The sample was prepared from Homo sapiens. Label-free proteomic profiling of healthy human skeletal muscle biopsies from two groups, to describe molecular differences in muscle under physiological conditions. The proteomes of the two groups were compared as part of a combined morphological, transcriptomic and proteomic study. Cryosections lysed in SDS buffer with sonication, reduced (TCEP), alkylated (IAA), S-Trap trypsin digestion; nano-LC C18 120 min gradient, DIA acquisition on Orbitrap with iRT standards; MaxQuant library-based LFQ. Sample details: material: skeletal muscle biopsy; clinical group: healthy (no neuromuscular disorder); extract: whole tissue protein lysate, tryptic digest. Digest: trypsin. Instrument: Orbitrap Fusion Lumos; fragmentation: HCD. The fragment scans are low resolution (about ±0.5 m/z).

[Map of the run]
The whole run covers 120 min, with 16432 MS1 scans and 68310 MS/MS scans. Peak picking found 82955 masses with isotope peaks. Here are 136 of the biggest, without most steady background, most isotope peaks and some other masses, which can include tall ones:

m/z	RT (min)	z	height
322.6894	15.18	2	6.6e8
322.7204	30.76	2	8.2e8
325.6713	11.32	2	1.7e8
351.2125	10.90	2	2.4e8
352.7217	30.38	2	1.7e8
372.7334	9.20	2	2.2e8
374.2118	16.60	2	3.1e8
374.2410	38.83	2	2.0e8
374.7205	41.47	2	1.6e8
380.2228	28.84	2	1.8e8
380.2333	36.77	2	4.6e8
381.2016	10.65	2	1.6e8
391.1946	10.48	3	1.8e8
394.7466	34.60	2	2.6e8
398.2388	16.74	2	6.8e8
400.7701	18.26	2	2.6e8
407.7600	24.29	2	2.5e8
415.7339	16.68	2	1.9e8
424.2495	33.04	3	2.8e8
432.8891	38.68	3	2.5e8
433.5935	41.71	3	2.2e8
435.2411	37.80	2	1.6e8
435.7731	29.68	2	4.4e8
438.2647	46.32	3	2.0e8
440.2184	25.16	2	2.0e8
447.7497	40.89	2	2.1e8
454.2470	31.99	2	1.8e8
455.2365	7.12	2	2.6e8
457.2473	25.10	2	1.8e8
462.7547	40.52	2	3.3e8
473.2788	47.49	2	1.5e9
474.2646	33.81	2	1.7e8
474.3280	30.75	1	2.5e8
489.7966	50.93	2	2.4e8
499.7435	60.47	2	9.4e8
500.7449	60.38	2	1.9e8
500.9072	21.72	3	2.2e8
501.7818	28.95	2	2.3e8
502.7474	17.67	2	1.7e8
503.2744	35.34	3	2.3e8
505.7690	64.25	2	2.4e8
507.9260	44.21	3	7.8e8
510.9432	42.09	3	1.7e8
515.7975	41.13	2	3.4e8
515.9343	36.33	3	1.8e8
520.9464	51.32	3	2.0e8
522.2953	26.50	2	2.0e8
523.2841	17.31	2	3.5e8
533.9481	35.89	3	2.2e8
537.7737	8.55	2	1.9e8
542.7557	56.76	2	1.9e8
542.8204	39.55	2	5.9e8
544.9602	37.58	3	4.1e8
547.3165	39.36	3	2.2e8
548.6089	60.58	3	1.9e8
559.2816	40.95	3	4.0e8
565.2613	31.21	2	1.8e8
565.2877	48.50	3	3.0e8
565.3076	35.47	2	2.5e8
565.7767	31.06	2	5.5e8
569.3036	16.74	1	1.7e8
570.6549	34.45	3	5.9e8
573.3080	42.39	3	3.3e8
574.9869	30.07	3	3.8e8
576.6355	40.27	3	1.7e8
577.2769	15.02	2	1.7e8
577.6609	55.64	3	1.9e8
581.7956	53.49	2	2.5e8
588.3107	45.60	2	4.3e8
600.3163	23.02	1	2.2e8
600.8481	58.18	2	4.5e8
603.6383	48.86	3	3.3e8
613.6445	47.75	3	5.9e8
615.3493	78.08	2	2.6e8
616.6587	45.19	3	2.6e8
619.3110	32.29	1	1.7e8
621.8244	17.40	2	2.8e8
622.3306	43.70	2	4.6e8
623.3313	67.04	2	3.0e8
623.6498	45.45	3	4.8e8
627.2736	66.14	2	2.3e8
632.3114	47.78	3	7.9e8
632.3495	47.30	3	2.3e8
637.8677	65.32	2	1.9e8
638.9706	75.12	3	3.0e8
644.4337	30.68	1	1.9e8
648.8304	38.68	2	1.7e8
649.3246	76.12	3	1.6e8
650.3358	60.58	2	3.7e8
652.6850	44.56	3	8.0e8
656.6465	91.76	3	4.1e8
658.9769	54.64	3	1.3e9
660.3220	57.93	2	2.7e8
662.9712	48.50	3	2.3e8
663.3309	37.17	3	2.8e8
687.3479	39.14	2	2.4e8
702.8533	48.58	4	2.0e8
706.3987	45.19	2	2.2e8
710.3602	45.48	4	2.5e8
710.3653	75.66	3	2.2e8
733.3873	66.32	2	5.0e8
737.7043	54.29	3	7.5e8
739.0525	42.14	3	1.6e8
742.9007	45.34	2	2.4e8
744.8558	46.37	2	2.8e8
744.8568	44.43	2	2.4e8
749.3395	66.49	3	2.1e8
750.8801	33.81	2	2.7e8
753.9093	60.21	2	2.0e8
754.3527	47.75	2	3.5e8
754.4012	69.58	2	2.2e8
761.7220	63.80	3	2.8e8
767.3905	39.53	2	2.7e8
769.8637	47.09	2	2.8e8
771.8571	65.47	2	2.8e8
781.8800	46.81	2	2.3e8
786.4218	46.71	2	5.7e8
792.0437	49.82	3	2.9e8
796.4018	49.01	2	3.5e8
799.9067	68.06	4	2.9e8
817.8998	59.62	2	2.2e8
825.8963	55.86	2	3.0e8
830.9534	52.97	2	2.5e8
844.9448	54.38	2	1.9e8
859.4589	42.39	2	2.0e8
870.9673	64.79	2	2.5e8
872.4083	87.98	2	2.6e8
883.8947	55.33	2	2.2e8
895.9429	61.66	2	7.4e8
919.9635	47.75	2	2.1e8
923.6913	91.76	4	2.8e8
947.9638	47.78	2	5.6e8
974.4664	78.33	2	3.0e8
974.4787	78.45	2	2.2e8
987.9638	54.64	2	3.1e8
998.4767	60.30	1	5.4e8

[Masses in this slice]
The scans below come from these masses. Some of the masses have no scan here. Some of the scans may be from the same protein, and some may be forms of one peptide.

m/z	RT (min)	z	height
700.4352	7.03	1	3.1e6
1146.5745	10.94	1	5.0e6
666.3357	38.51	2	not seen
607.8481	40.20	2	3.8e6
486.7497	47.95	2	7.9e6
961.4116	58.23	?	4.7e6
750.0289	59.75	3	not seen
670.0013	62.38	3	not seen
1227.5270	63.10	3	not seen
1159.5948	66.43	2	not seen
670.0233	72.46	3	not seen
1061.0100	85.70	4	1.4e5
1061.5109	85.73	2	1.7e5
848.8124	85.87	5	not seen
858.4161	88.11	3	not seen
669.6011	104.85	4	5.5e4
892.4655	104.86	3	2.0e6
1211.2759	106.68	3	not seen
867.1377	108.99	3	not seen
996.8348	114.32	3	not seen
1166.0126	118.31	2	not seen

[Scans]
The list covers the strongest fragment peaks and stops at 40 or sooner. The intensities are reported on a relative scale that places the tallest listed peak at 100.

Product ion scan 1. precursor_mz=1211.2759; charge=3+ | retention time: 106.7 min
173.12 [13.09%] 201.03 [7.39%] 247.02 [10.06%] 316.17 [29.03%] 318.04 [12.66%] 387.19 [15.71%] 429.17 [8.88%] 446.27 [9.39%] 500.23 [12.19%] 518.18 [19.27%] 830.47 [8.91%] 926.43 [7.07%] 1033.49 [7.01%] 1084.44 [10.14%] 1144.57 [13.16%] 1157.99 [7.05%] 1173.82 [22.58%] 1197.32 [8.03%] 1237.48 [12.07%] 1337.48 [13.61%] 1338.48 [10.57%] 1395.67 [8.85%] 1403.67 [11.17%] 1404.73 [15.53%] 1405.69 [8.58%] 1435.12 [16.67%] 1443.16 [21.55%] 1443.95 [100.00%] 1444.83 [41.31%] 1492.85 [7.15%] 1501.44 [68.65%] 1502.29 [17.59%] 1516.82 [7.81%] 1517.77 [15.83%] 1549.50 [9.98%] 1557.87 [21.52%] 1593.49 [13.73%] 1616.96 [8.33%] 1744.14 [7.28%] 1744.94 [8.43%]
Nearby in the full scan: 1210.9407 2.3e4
Sequences that fit:
1. SLDMAIDPDSLTYTVQHQVLGSDQ[Deamidated]WTALVTGLR	speculative, 25%
2. SLDMAIDPDSLTYTVQHQ[Deamidated]VLGSDQWTALVTGLR	speculative, 20%
3. SLDMAIDPDSLTYTVQHQVLGSDQWTALVTGLR via the M+1 peak	speculative, 10%
4. SLDMAIDPDSLTYTVQ[Deamidated]HQVLGSDQWTALVTGLR	speculative, 10%
Peaks accounted for under the best match: {"y(4)+": 446.27, "y(8)+": 830.47, "y(13)+": 1404.73, "y(14)+": 1517.77, "y(15)+": 1616.96, "y(22)++": 1237.48, "y(24)++": 1337.48, "y(25)++": 1395.67, "y(26)++": 1443.95, "y(27)++": 1501.44, "y(28)++": 1557.87, "y(29)++": 1593.49, "y(31)+++": 1144.57, "b(2)+": 201.03, "b(3)+": 316.17, "b(5)+": 518.18, "b(5)-H2O+": 500.23, "b(26)-H2O++": 1443.16, "a(2)+ or y(3)++": 173.12, "b(4)-H2O+ or y(4)-NH3+": 429.17, "y(13)+ isotope": 1405.69}

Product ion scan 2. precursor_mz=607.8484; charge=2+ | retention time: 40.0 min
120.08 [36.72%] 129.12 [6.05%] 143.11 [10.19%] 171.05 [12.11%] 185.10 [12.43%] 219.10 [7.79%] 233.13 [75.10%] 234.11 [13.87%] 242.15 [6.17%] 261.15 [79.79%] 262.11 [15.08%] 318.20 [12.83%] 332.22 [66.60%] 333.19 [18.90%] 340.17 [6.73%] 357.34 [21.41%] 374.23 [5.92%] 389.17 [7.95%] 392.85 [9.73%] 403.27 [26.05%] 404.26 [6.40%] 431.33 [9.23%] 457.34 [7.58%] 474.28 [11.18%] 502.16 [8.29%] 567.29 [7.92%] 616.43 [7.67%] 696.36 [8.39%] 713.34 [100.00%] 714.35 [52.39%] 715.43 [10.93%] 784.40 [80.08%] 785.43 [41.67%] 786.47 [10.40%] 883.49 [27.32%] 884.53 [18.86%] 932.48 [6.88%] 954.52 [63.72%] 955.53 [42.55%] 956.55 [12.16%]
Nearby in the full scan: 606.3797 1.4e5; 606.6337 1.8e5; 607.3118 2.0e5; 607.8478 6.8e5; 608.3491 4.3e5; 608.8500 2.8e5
Sequences that fit:
1. LFAVAPNQNLK	firm, 99%
Peaks accounted for: {"y(3)+": 374.23, "y(5)+": 616.43, "y(6)+": 713.34, "y(6)++": 357.34, "y(7)+": 784.40, "y(7)++": 392.85, "y(8)+": 883.49, "y(9)+": 954.52, "b(2)+": 261.15, "b(3)+": 332.22, "b(4)+": 431.33, "y(1)-H2O+": 129.12, "y(2)-H2O+": 242.15, "a(2)+": 233.13, "a(4)+": 403.27, "a(5)+": 474.28, "y(4)+ or b(5)+": 502.16, "b(7)-NH3+ or y(6)-NH3+": 696.36, "imm F": 120.08, "y(6)+ isotope": 714.35, "y(7)+ isotope": 785.43, "y(8)+ isotope": 884.53}

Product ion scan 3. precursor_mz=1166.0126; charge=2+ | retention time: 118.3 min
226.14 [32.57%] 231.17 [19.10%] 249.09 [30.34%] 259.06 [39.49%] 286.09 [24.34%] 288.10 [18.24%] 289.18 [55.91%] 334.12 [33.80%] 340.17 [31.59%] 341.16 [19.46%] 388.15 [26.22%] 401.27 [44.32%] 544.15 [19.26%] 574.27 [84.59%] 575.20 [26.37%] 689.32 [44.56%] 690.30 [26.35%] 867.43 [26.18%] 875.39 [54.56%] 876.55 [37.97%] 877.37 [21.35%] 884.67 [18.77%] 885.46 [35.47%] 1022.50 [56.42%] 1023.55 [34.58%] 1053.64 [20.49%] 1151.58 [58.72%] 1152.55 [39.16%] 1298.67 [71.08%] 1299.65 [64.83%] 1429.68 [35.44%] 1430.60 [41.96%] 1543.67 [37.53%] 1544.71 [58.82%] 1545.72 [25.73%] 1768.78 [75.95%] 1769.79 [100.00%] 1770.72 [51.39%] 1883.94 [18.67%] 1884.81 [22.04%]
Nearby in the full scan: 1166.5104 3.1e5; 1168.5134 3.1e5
Sequences that fit:
1. EFGIDPQN[Deamidated]MFEFWDWVGGR	tentative, 50%
2. EFGIDPQ[Deamidated]NMFEFWDWVGGR	speculative, 35%
Localization is not certain.
Peaks accounted for under the best match: {"y(3)+": 289.18, "y(4)+": 388.15, "y(5)+": 574.27, "y(6)+": 689.32, "y(7)+": 875.39, "y(8)+": 1022.50, "y(9)+": 1151.58, "y(10)+": 1298.67, "y(11)+": 1429.68, "y(12)+": 1544.71, "y(14)+": 1769.79, "y(15)+": 1884.81, "b(3)+": 334.12, "b(2)-H2O+": 259.06, "b(5)-H2O+": 544.15, "a(2)+": 249.09, "y(14)++ or b(8)-NH3+": 885.46, "y(5)+ isotope": 575.20, "y(6)+ isotope": 690.30, "y(7)+ isotope": 876.55, "y(8)+ isotope": 1023.55, "y(9)+ isotope": 1152.55, "y(10)+ isotope": 1299.65, "y(12)+ isotope": 1545.72, "y(14)+ isotope": 1770.72}

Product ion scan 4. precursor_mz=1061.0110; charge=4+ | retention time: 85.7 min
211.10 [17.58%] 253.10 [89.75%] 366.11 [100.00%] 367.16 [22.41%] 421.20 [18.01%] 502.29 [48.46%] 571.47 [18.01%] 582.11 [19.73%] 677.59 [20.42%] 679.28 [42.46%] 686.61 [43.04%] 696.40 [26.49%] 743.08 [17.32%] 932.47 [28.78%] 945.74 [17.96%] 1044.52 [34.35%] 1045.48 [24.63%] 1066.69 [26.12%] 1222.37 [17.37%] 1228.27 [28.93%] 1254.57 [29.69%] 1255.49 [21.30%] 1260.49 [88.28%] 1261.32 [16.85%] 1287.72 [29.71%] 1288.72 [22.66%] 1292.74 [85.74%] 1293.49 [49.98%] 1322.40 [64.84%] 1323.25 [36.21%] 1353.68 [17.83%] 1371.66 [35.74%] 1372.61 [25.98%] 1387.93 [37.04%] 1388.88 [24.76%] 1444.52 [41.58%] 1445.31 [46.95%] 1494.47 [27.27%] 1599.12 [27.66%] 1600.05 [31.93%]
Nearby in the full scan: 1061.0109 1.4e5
Sequences that fit: no reliable match

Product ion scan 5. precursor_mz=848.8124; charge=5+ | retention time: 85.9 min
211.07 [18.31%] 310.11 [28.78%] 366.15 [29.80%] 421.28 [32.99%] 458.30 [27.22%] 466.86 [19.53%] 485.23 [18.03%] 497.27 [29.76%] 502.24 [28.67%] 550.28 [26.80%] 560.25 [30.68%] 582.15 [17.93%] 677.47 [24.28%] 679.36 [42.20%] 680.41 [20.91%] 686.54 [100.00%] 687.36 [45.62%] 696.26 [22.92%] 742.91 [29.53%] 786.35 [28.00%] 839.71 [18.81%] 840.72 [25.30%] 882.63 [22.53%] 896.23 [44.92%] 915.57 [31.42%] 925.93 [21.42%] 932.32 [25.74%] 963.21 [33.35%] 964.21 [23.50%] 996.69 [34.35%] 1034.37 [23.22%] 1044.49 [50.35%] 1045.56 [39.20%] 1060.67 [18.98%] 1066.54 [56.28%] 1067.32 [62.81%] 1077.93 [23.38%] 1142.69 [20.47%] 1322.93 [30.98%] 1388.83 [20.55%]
Sequences that fit: none found

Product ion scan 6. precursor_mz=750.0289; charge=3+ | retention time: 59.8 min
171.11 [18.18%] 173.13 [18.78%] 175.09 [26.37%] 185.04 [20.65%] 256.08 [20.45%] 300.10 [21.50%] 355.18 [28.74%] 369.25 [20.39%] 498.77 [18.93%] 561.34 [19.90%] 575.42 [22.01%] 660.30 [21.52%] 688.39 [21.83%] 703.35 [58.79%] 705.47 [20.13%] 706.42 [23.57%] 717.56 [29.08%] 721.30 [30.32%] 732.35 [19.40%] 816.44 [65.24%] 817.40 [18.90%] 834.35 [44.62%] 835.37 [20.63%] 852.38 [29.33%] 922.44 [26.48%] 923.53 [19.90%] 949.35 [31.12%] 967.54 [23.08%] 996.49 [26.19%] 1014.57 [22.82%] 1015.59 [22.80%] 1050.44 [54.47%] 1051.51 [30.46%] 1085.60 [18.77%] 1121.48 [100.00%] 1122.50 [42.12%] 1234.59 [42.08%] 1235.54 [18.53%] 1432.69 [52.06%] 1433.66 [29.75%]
Sequences that fit: not identified

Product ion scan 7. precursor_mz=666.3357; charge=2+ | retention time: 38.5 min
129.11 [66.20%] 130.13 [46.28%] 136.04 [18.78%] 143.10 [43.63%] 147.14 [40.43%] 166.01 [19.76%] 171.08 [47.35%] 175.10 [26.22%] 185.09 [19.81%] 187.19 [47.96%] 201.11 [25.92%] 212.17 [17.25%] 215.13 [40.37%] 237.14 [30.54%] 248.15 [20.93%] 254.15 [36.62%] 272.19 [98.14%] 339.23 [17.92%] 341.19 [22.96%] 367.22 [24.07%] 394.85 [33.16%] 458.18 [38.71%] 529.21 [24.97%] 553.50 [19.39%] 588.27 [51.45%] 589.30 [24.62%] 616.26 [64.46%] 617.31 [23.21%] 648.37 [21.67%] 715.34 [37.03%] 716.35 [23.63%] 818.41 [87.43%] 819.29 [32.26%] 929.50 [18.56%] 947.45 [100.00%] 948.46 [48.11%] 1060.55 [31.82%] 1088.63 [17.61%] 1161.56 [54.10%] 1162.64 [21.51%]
Sequences that fit:
1. AVTLECVSAGEPR	good, 90%
Peaks accounted for: {"y(1)+": 175.10, "y(4)+": 458.18, "y(5)+": 529.21, "y(6)+": 616.26, "y(7)+": 715.34, "y(8)+": 818.41, "y(9)+": 947.45, "y(10)+": 1060.55, "y(11)+": 1161.56, "b(2)+": 171.08, "b(6)+": 617.31, "y(9)-H2O+": 929.50, "b(4)-H2O+": 367.22, "a(2)+": 143.10, "b(3)-H2O+ or y(2)-H2O+": 254.15, "y(2)+ or b(3)+": 272.19, "y(8)+ isotope": 819.29, "y(9)+ isotope": 948.46, "y(11)+ isotope": 1162.64}

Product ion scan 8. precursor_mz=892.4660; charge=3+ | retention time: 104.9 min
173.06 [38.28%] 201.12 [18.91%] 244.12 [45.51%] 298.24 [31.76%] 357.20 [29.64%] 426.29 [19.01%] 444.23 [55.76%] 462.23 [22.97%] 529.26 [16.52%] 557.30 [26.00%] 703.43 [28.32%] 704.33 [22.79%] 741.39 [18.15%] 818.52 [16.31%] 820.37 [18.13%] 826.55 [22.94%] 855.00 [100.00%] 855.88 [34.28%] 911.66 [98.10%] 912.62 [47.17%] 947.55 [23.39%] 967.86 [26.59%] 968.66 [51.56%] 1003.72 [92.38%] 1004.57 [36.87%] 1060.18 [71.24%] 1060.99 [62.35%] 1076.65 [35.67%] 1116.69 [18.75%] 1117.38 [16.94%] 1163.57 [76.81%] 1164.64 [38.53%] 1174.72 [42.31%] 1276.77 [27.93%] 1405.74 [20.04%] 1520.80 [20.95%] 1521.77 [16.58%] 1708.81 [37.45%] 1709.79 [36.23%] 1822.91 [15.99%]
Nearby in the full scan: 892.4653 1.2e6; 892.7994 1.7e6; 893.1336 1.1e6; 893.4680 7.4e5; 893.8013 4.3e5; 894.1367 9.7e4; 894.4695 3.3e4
Sequences that fit:
1. SLQDIIAILGMDELSEEDKLTVSR	firm, 99%
Peaks accounted for: {"y(4)+": 462.23, "y(6)+": 703.43, "y(7)+": 818.52, "y(8)+": 947.55, "y(9)+": 1076.65, "y(10)+": 1163.57, "y(11)+": 1276.77, "y(12)+": 1405.74, "y(13)+": 1520.80, "y(15)+": 1708.81, "y(15)++": 855.00, "y(16)++": 911.66, "y(17)++": 967.86, "y(18)++": 1003.72, "y(19)++": 1060.18, "y(20)++": 1116.69, "b(2)+": 201.12, "b(4)+": 444.23, "b(5)+": 557.30, "b(7)+": 741.39, "y(2)-H2O+": 244.12, "b(4)-H2O+": 426.29, "a(2)+": 173.06, "a(5)+": 529.26, "y(14)++ or a(8)+": 826.55, "y(10)+ isotope": 1164.64, "y(13)+ isotope": 1521.77, "y(15)+ isotope": 1709.79}

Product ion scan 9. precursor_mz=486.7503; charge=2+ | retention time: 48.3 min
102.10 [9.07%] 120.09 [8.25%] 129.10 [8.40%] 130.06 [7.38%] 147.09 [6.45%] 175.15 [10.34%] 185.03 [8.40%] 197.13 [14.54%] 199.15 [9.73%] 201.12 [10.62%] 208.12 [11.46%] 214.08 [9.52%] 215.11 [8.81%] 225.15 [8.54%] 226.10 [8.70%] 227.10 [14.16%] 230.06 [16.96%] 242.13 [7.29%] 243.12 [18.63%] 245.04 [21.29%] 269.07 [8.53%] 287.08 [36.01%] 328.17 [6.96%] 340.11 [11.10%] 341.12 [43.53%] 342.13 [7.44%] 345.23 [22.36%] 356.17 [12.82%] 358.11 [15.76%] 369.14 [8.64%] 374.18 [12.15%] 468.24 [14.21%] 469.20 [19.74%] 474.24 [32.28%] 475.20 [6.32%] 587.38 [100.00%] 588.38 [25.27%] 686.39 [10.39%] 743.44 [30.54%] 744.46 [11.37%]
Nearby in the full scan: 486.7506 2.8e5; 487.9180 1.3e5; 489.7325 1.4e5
Sequences that fit: not identified

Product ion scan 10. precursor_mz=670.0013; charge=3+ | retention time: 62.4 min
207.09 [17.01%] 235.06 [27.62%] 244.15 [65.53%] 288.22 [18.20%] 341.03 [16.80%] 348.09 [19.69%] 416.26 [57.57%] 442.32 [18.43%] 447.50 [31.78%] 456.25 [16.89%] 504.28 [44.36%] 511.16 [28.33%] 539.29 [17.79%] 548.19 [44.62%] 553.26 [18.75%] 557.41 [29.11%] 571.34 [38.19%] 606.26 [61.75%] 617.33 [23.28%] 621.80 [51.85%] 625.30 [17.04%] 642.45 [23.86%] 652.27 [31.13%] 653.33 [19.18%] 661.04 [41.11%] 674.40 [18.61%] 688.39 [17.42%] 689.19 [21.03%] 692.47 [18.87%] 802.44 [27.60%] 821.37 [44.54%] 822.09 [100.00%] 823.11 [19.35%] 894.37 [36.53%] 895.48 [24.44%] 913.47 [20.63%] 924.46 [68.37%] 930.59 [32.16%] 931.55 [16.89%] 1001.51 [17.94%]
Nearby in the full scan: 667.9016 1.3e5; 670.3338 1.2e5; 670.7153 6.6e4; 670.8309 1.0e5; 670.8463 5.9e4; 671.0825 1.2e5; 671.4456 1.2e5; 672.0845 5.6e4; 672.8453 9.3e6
Sequences that fit:
1. PSDAGTYVCLAQNALGTAQK	good, 90%
Peaks accounted for: {"y(5)+": 504.28, "y(6)+": 617.33, "y(7)+": 688.39, "y(8)+": 802.44, "y(9)+": 930.59, "y(10)+": 1001.51, "b(9)+": 894.37, "b(13)++": 661.04, "y(9)-NH3+": 913.47, "b(6)-H2O+": 511.16, "b(9)+ isotope": 895.48}

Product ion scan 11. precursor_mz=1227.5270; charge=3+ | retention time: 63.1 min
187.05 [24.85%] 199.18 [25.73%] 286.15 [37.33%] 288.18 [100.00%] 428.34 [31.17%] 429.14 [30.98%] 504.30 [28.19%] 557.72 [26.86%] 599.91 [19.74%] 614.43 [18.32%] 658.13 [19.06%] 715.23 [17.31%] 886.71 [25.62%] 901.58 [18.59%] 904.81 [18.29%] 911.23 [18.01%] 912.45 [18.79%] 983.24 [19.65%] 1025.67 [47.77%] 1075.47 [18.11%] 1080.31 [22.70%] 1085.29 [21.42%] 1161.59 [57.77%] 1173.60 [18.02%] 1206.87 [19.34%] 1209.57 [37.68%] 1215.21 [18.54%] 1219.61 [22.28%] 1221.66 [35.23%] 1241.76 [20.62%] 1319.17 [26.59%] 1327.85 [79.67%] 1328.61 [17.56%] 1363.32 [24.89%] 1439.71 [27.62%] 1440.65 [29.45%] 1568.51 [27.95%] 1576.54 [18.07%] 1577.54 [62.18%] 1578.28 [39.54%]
Sequences that fit:
1. EGVIEPDTDAPQEMGDENAEITEEMMDQANDKK via the M+1 peak	fair, 70%
2. EGVIEPDTDAPQEMGDEN[Deamidated]AEITEEMMDQANDKK	speculative, 15%
Peaks accounted for under the best match: {"y(4)+": 504.30, "y(5)++": 288.18, "y(10)+": 1209.57, "y(12)+": 1439.71, "y(28)++": 1576.54, "b(2)+": 187.05, "b(3)+": 286.15, "y(19)-H2O++": 1075.47, "y(12)+ isotope": 1440.65}

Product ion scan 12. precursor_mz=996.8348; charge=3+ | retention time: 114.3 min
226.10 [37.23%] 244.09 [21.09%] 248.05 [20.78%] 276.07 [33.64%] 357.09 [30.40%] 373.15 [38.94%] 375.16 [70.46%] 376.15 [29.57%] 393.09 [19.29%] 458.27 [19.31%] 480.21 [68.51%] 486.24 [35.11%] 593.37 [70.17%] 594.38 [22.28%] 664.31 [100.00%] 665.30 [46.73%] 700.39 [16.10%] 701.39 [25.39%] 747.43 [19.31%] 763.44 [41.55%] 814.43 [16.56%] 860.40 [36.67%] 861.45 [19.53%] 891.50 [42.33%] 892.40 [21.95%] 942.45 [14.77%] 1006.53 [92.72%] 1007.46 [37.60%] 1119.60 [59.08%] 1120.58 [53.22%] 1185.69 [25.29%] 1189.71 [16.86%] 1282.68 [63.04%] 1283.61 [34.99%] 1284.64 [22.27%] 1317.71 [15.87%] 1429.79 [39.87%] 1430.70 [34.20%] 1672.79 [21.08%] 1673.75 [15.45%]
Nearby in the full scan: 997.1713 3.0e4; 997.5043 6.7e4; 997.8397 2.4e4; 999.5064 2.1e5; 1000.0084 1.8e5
Sequences that fit:
1. QFVPQFISQLQNEFYLDQVALSW[Dioxidation]R	good, 85%
Peaks accounted for: {"y(2)+": 393.09, "y(3)+": 480.21, "y(4)+": 593.37, "y(5)+": 664.31, "y(6)+": 763.44, "y(7)+": 891.50, "y(8)+": 1006.53, "y(9)+": 1119.60, "y(10)+": 1282.68, "y(11)+": 1429.79, "y(13)+": 1672.79, "b(2)+": 276.07, "b(6)+": 747.43, "b(7)+": 860.40, "b(20)-H2O++": 1189.71, "a(2)+": 248.05, "b(3)+ or y(2)-H2O+": 375.16, "y(4)+ isotope": 594.38, "y(5)+ isotope": 665.30, "b(7)+ isotope": 861.45, "y(7)+ isotope": 892.40, "y(8)+ isotope": 1007.46, "y(10)+ isotope": 1283.61, "y(13)+ isotope": 1673.75}

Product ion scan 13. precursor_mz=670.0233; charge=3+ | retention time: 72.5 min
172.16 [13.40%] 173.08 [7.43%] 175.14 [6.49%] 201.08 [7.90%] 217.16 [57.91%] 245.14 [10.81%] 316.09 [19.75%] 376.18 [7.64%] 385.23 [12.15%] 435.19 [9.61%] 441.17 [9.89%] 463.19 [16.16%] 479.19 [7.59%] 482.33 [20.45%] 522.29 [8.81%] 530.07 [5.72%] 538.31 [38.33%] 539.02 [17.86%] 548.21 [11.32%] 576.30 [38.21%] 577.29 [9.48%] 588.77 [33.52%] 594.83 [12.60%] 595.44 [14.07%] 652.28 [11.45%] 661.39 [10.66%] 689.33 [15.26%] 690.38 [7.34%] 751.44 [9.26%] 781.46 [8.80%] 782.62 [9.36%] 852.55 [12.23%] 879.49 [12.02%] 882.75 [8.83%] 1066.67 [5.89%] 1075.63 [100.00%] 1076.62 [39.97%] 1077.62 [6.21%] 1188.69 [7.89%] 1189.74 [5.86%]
Sequences that fit:
1. MIPCDFLIPVQTQHPIR	good, 90%
Peaks accounted for: {"y(1)+": 175.14, "y(3)+": 385.23, "y(4)+": 522.29, "y(6)+": 751.44, "y(6)++": 376.18, "y(7)+": 879.49, "y(9)+": 1075.63, "y(9)++": 538.31, "y(10)+": 1188.69, "y(10)++": 594.83, "y(13)++": 782.62, "y(15)++": 882.75, "y(15)+++": 588.77, "b(2)+": 245.14, "b(6)-H2O+": 689.33, "a(2)+": 217.16, "b(6)-H2O+ isotope": 690.38, "y(9)+ isotope": 1076.62, "y(10)+ isotope": 1189.74}

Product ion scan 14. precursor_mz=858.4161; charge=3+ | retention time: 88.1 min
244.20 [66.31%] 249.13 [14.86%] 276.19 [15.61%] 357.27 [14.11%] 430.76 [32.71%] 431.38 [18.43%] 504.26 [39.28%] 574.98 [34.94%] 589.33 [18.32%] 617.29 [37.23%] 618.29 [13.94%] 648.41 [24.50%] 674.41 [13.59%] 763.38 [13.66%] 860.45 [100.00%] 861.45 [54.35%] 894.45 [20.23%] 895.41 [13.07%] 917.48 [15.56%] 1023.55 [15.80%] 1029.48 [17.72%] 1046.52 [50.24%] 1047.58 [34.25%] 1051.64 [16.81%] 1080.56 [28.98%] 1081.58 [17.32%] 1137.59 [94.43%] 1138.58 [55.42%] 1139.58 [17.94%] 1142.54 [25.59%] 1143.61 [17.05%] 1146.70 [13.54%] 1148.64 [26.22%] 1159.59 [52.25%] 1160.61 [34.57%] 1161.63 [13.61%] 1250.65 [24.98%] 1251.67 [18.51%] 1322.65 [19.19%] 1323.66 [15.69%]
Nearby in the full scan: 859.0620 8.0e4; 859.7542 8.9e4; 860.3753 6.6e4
Sequences that fit:
1. FQGLDLN[Deamidated]EELYLGGYPDYGAIPK	tentative, 45%
2. FQGLDLNEELYLGGYPDYGAIPK via the M+1 peak	speculative, 35%
3. FQ[Deamidated]GLDLNEELYLGGYPDYGAIPK	speculative, 5%
Peaks accounted for under the best match: {"y(2)+": 244.20, "y(3)+": 357.27, "y(6)+": 648.41, "y(7)+": 763.38, "y(8)+": 860.45, "y(8)++": 430.76, "y(9)+": 1023.55, "y(10)+": 1080.56, "y(11)+": 1137.59, "y(12)+": 1250.65, "b(2)+": 276.19, "b(6)+": 674.41, "b(9)-H2O+": 1029.48, "b(10)-H2O+": 1142.54, "y(8)+ isotope": 861.45, "y(10)+ isotope": 1081.58, "y(11)+ isotope": 1138.58, "b(10)-H2O+ isotope": 1143.61, "y(12)+ isotope": 1251.67}

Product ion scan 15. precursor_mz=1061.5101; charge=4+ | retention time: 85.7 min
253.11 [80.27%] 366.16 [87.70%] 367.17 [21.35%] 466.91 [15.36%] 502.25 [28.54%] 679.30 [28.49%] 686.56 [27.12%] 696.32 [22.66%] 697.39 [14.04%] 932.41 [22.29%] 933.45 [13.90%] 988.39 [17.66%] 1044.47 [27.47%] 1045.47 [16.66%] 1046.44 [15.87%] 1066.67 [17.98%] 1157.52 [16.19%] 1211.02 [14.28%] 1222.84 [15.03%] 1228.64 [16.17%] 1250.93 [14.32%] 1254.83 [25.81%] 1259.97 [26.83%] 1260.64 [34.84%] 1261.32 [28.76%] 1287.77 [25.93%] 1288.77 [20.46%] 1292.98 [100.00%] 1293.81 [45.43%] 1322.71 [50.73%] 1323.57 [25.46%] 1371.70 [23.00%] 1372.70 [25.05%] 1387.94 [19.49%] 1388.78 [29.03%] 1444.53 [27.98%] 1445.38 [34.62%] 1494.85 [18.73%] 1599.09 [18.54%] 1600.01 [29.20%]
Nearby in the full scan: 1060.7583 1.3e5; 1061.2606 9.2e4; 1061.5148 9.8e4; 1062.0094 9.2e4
Sequences that fit:
1. DHLPPPEEEPLVLMCGPPPMIQYACLPNLDHVGHPTER via the M+1 peak	speculative, 35%
2. DHLPPPEEEPLVLMCGPPPMIQYACLPN[+0.9840]LDHVGHPTER	speculative, 20%
3. DHLPPPEEEPLVLMCGPPPMIQ[+0.9840]YACLPNLDHVGHPTER	speculative, 15%
Peaks accounted for under the best match: {"y(4)+": 502.25, "y(6)+": 696.32, "y(8)+": 932.41, "y(8)++": 466.91, "y(12)+": 1371.70, "y(12)++": 686.56, "y(25)++": 1388.78, "y(26)++": 1445.38, "y(27)++": 1494.85, "y(29)++": 1600.01, "y(33)+++": 1228.64, "y(34)+++": 1260.64, "b(2)+": 253.11, "b(3)+": 366.16, "b(9)+": 1044.47, "b(22)++": 1211.02, "y(6)-NH3+": 679.30, "b(23)++ or y(35)+++": 1292.98, "b(3)+ isotope": 367.17, "y(8)+ isotope": 933.45, "b(9)+ isotope": 1045.47}

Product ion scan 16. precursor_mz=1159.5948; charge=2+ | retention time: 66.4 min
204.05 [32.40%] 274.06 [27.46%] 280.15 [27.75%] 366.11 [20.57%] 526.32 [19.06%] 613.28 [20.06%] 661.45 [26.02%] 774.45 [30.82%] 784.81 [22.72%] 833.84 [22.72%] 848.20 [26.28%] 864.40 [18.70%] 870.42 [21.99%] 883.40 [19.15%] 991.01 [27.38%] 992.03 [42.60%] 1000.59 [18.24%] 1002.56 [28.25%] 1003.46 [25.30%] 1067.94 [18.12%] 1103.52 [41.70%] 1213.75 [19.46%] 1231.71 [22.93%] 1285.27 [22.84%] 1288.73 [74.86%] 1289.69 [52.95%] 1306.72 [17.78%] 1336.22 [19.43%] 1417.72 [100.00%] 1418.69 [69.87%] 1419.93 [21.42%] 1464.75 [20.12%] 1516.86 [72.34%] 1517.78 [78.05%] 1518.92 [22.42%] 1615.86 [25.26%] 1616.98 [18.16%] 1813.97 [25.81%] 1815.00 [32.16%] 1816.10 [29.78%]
Sequences that fit:
1. IESSSPTVVEGQTLDLNCVVAR via the M+1 peak	good, 90%
Peaks accounted for: {"y(6)+": 661.45, "y(7)+": 774.45, "y(9)+": 1002.56, "y(10)+": 1103.52, "y(11)+": 1231.71, "y(12)+": 1288.73, "y(13)+": 1417.72, "y(14)+": 1516.86, "y(15)+": 1615.86, "y(17)+": 1813.97, "y(11)-H2O+": 1213.75, "y(12)+ isotope": 1289.69, "y(13)+ isotope": 1418.69, "y(14)+ isotope": 1517.78, "y(15)+ isotope": 1616.98, "y(17)+ isotope": 1815.00}

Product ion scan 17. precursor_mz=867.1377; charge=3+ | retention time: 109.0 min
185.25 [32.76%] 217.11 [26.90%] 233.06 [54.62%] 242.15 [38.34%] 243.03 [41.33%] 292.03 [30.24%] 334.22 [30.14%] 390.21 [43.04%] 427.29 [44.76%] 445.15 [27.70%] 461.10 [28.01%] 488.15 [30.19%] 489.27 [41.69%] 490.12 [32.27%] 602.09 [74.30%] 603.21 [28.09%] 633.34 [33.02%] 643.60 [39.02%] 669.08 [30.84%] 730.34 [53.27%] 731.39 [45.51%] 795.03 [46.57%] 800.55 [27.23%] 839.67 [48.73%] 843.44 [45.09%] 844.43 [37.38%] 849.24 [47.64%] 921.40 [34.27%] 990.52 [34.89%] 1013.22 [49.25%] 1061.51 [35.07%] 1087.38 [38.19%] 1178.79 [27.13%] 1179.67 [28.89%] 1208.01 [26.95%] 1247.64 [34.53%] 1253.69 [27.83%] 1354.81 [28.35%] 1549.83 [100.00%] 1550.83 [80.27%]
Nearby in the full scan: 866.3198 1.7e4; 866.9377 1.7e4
Sequences that fit: none found

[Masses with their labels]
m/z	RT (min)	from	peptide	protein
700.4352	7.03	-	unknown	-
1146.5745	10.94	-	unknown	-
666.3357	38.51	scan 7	AVTLECVSAGEPR	HSPG2
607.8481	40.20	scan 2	LFAVAPNQNLK	COL6A2
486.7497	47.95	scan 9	unknown	-
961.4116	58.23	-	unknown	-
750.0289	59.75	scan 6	unknown	-
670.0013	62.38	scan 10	PSDAGTYVCLAQNALGTAQK	HSPG2
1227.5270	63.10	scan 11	EGVIEPDTDAPQEMGDENAEITEEMMDQANDKK via the M+1 peak (modification uncertain)	ST13
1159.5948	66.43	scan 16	IESSSPTVVEGQTLDLNCVVAR via the M+1 peak	HSPG2
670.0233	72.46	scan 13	MIPCDFLIPVQTQHPIR	GPI
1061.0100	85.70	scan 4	unknown	-
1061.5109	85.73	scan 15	DHLPPPEEEPLVLMCGPPPMIQYACLPNLDHVGHPTER via the M+1 peak (only a guess)	CYB5R3, if the peptide is right
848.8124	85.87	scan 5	unknown	-
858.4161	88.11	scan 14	FQGLDLN[Deamidated]EELYLGGYPDYGAIPK (modification uncertain)	HSPG2
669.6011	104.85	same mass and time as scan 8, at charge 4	SLQDIIAILGMDELSEEDKLTVSR	ATP5F1B
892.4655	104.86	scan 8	SLQDIIAILGMDELSEEDKLTVSR	ATP5F1B
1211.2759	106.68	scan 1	SLDMAIDPDSLTYTVQHQVLGSDQ[Deamidated]WTALVTGLR (only a guess)	SPEG, if the peptide is right
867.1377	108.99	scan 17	unknown	-
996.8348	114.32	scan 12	QFVPQFISQLQNEFYLDQVALSW[Dioxidation]R	COL6A2
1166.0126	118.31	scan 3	EFGIDPQN[Deamidated]MFEFWDWVGGR (site uncertain)	GPI

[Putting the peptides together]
- Scans 2 and 12: 2 peptides of Collagen alpha-2(VI) chain (COL6A2, P12110). These scans cover residues 72-95 and 187-197 of its 1019 residues.
- Scans 3 and 13: 2 peptides of Glucose-6-phosphate isomerase (GPI, P06744). These scans cover residues 255-273 and 401-417 of its 558 residues.
- Scans 7, 10, 14 and 16: 4 peptides of Basement membrane-specific heparan sulfate proteoglycan core protein (HSPG2, P98160). These scans cover residues 2634-2655, 3129-3141, 3177-3196 and 3787-3809 of its 4391 residues.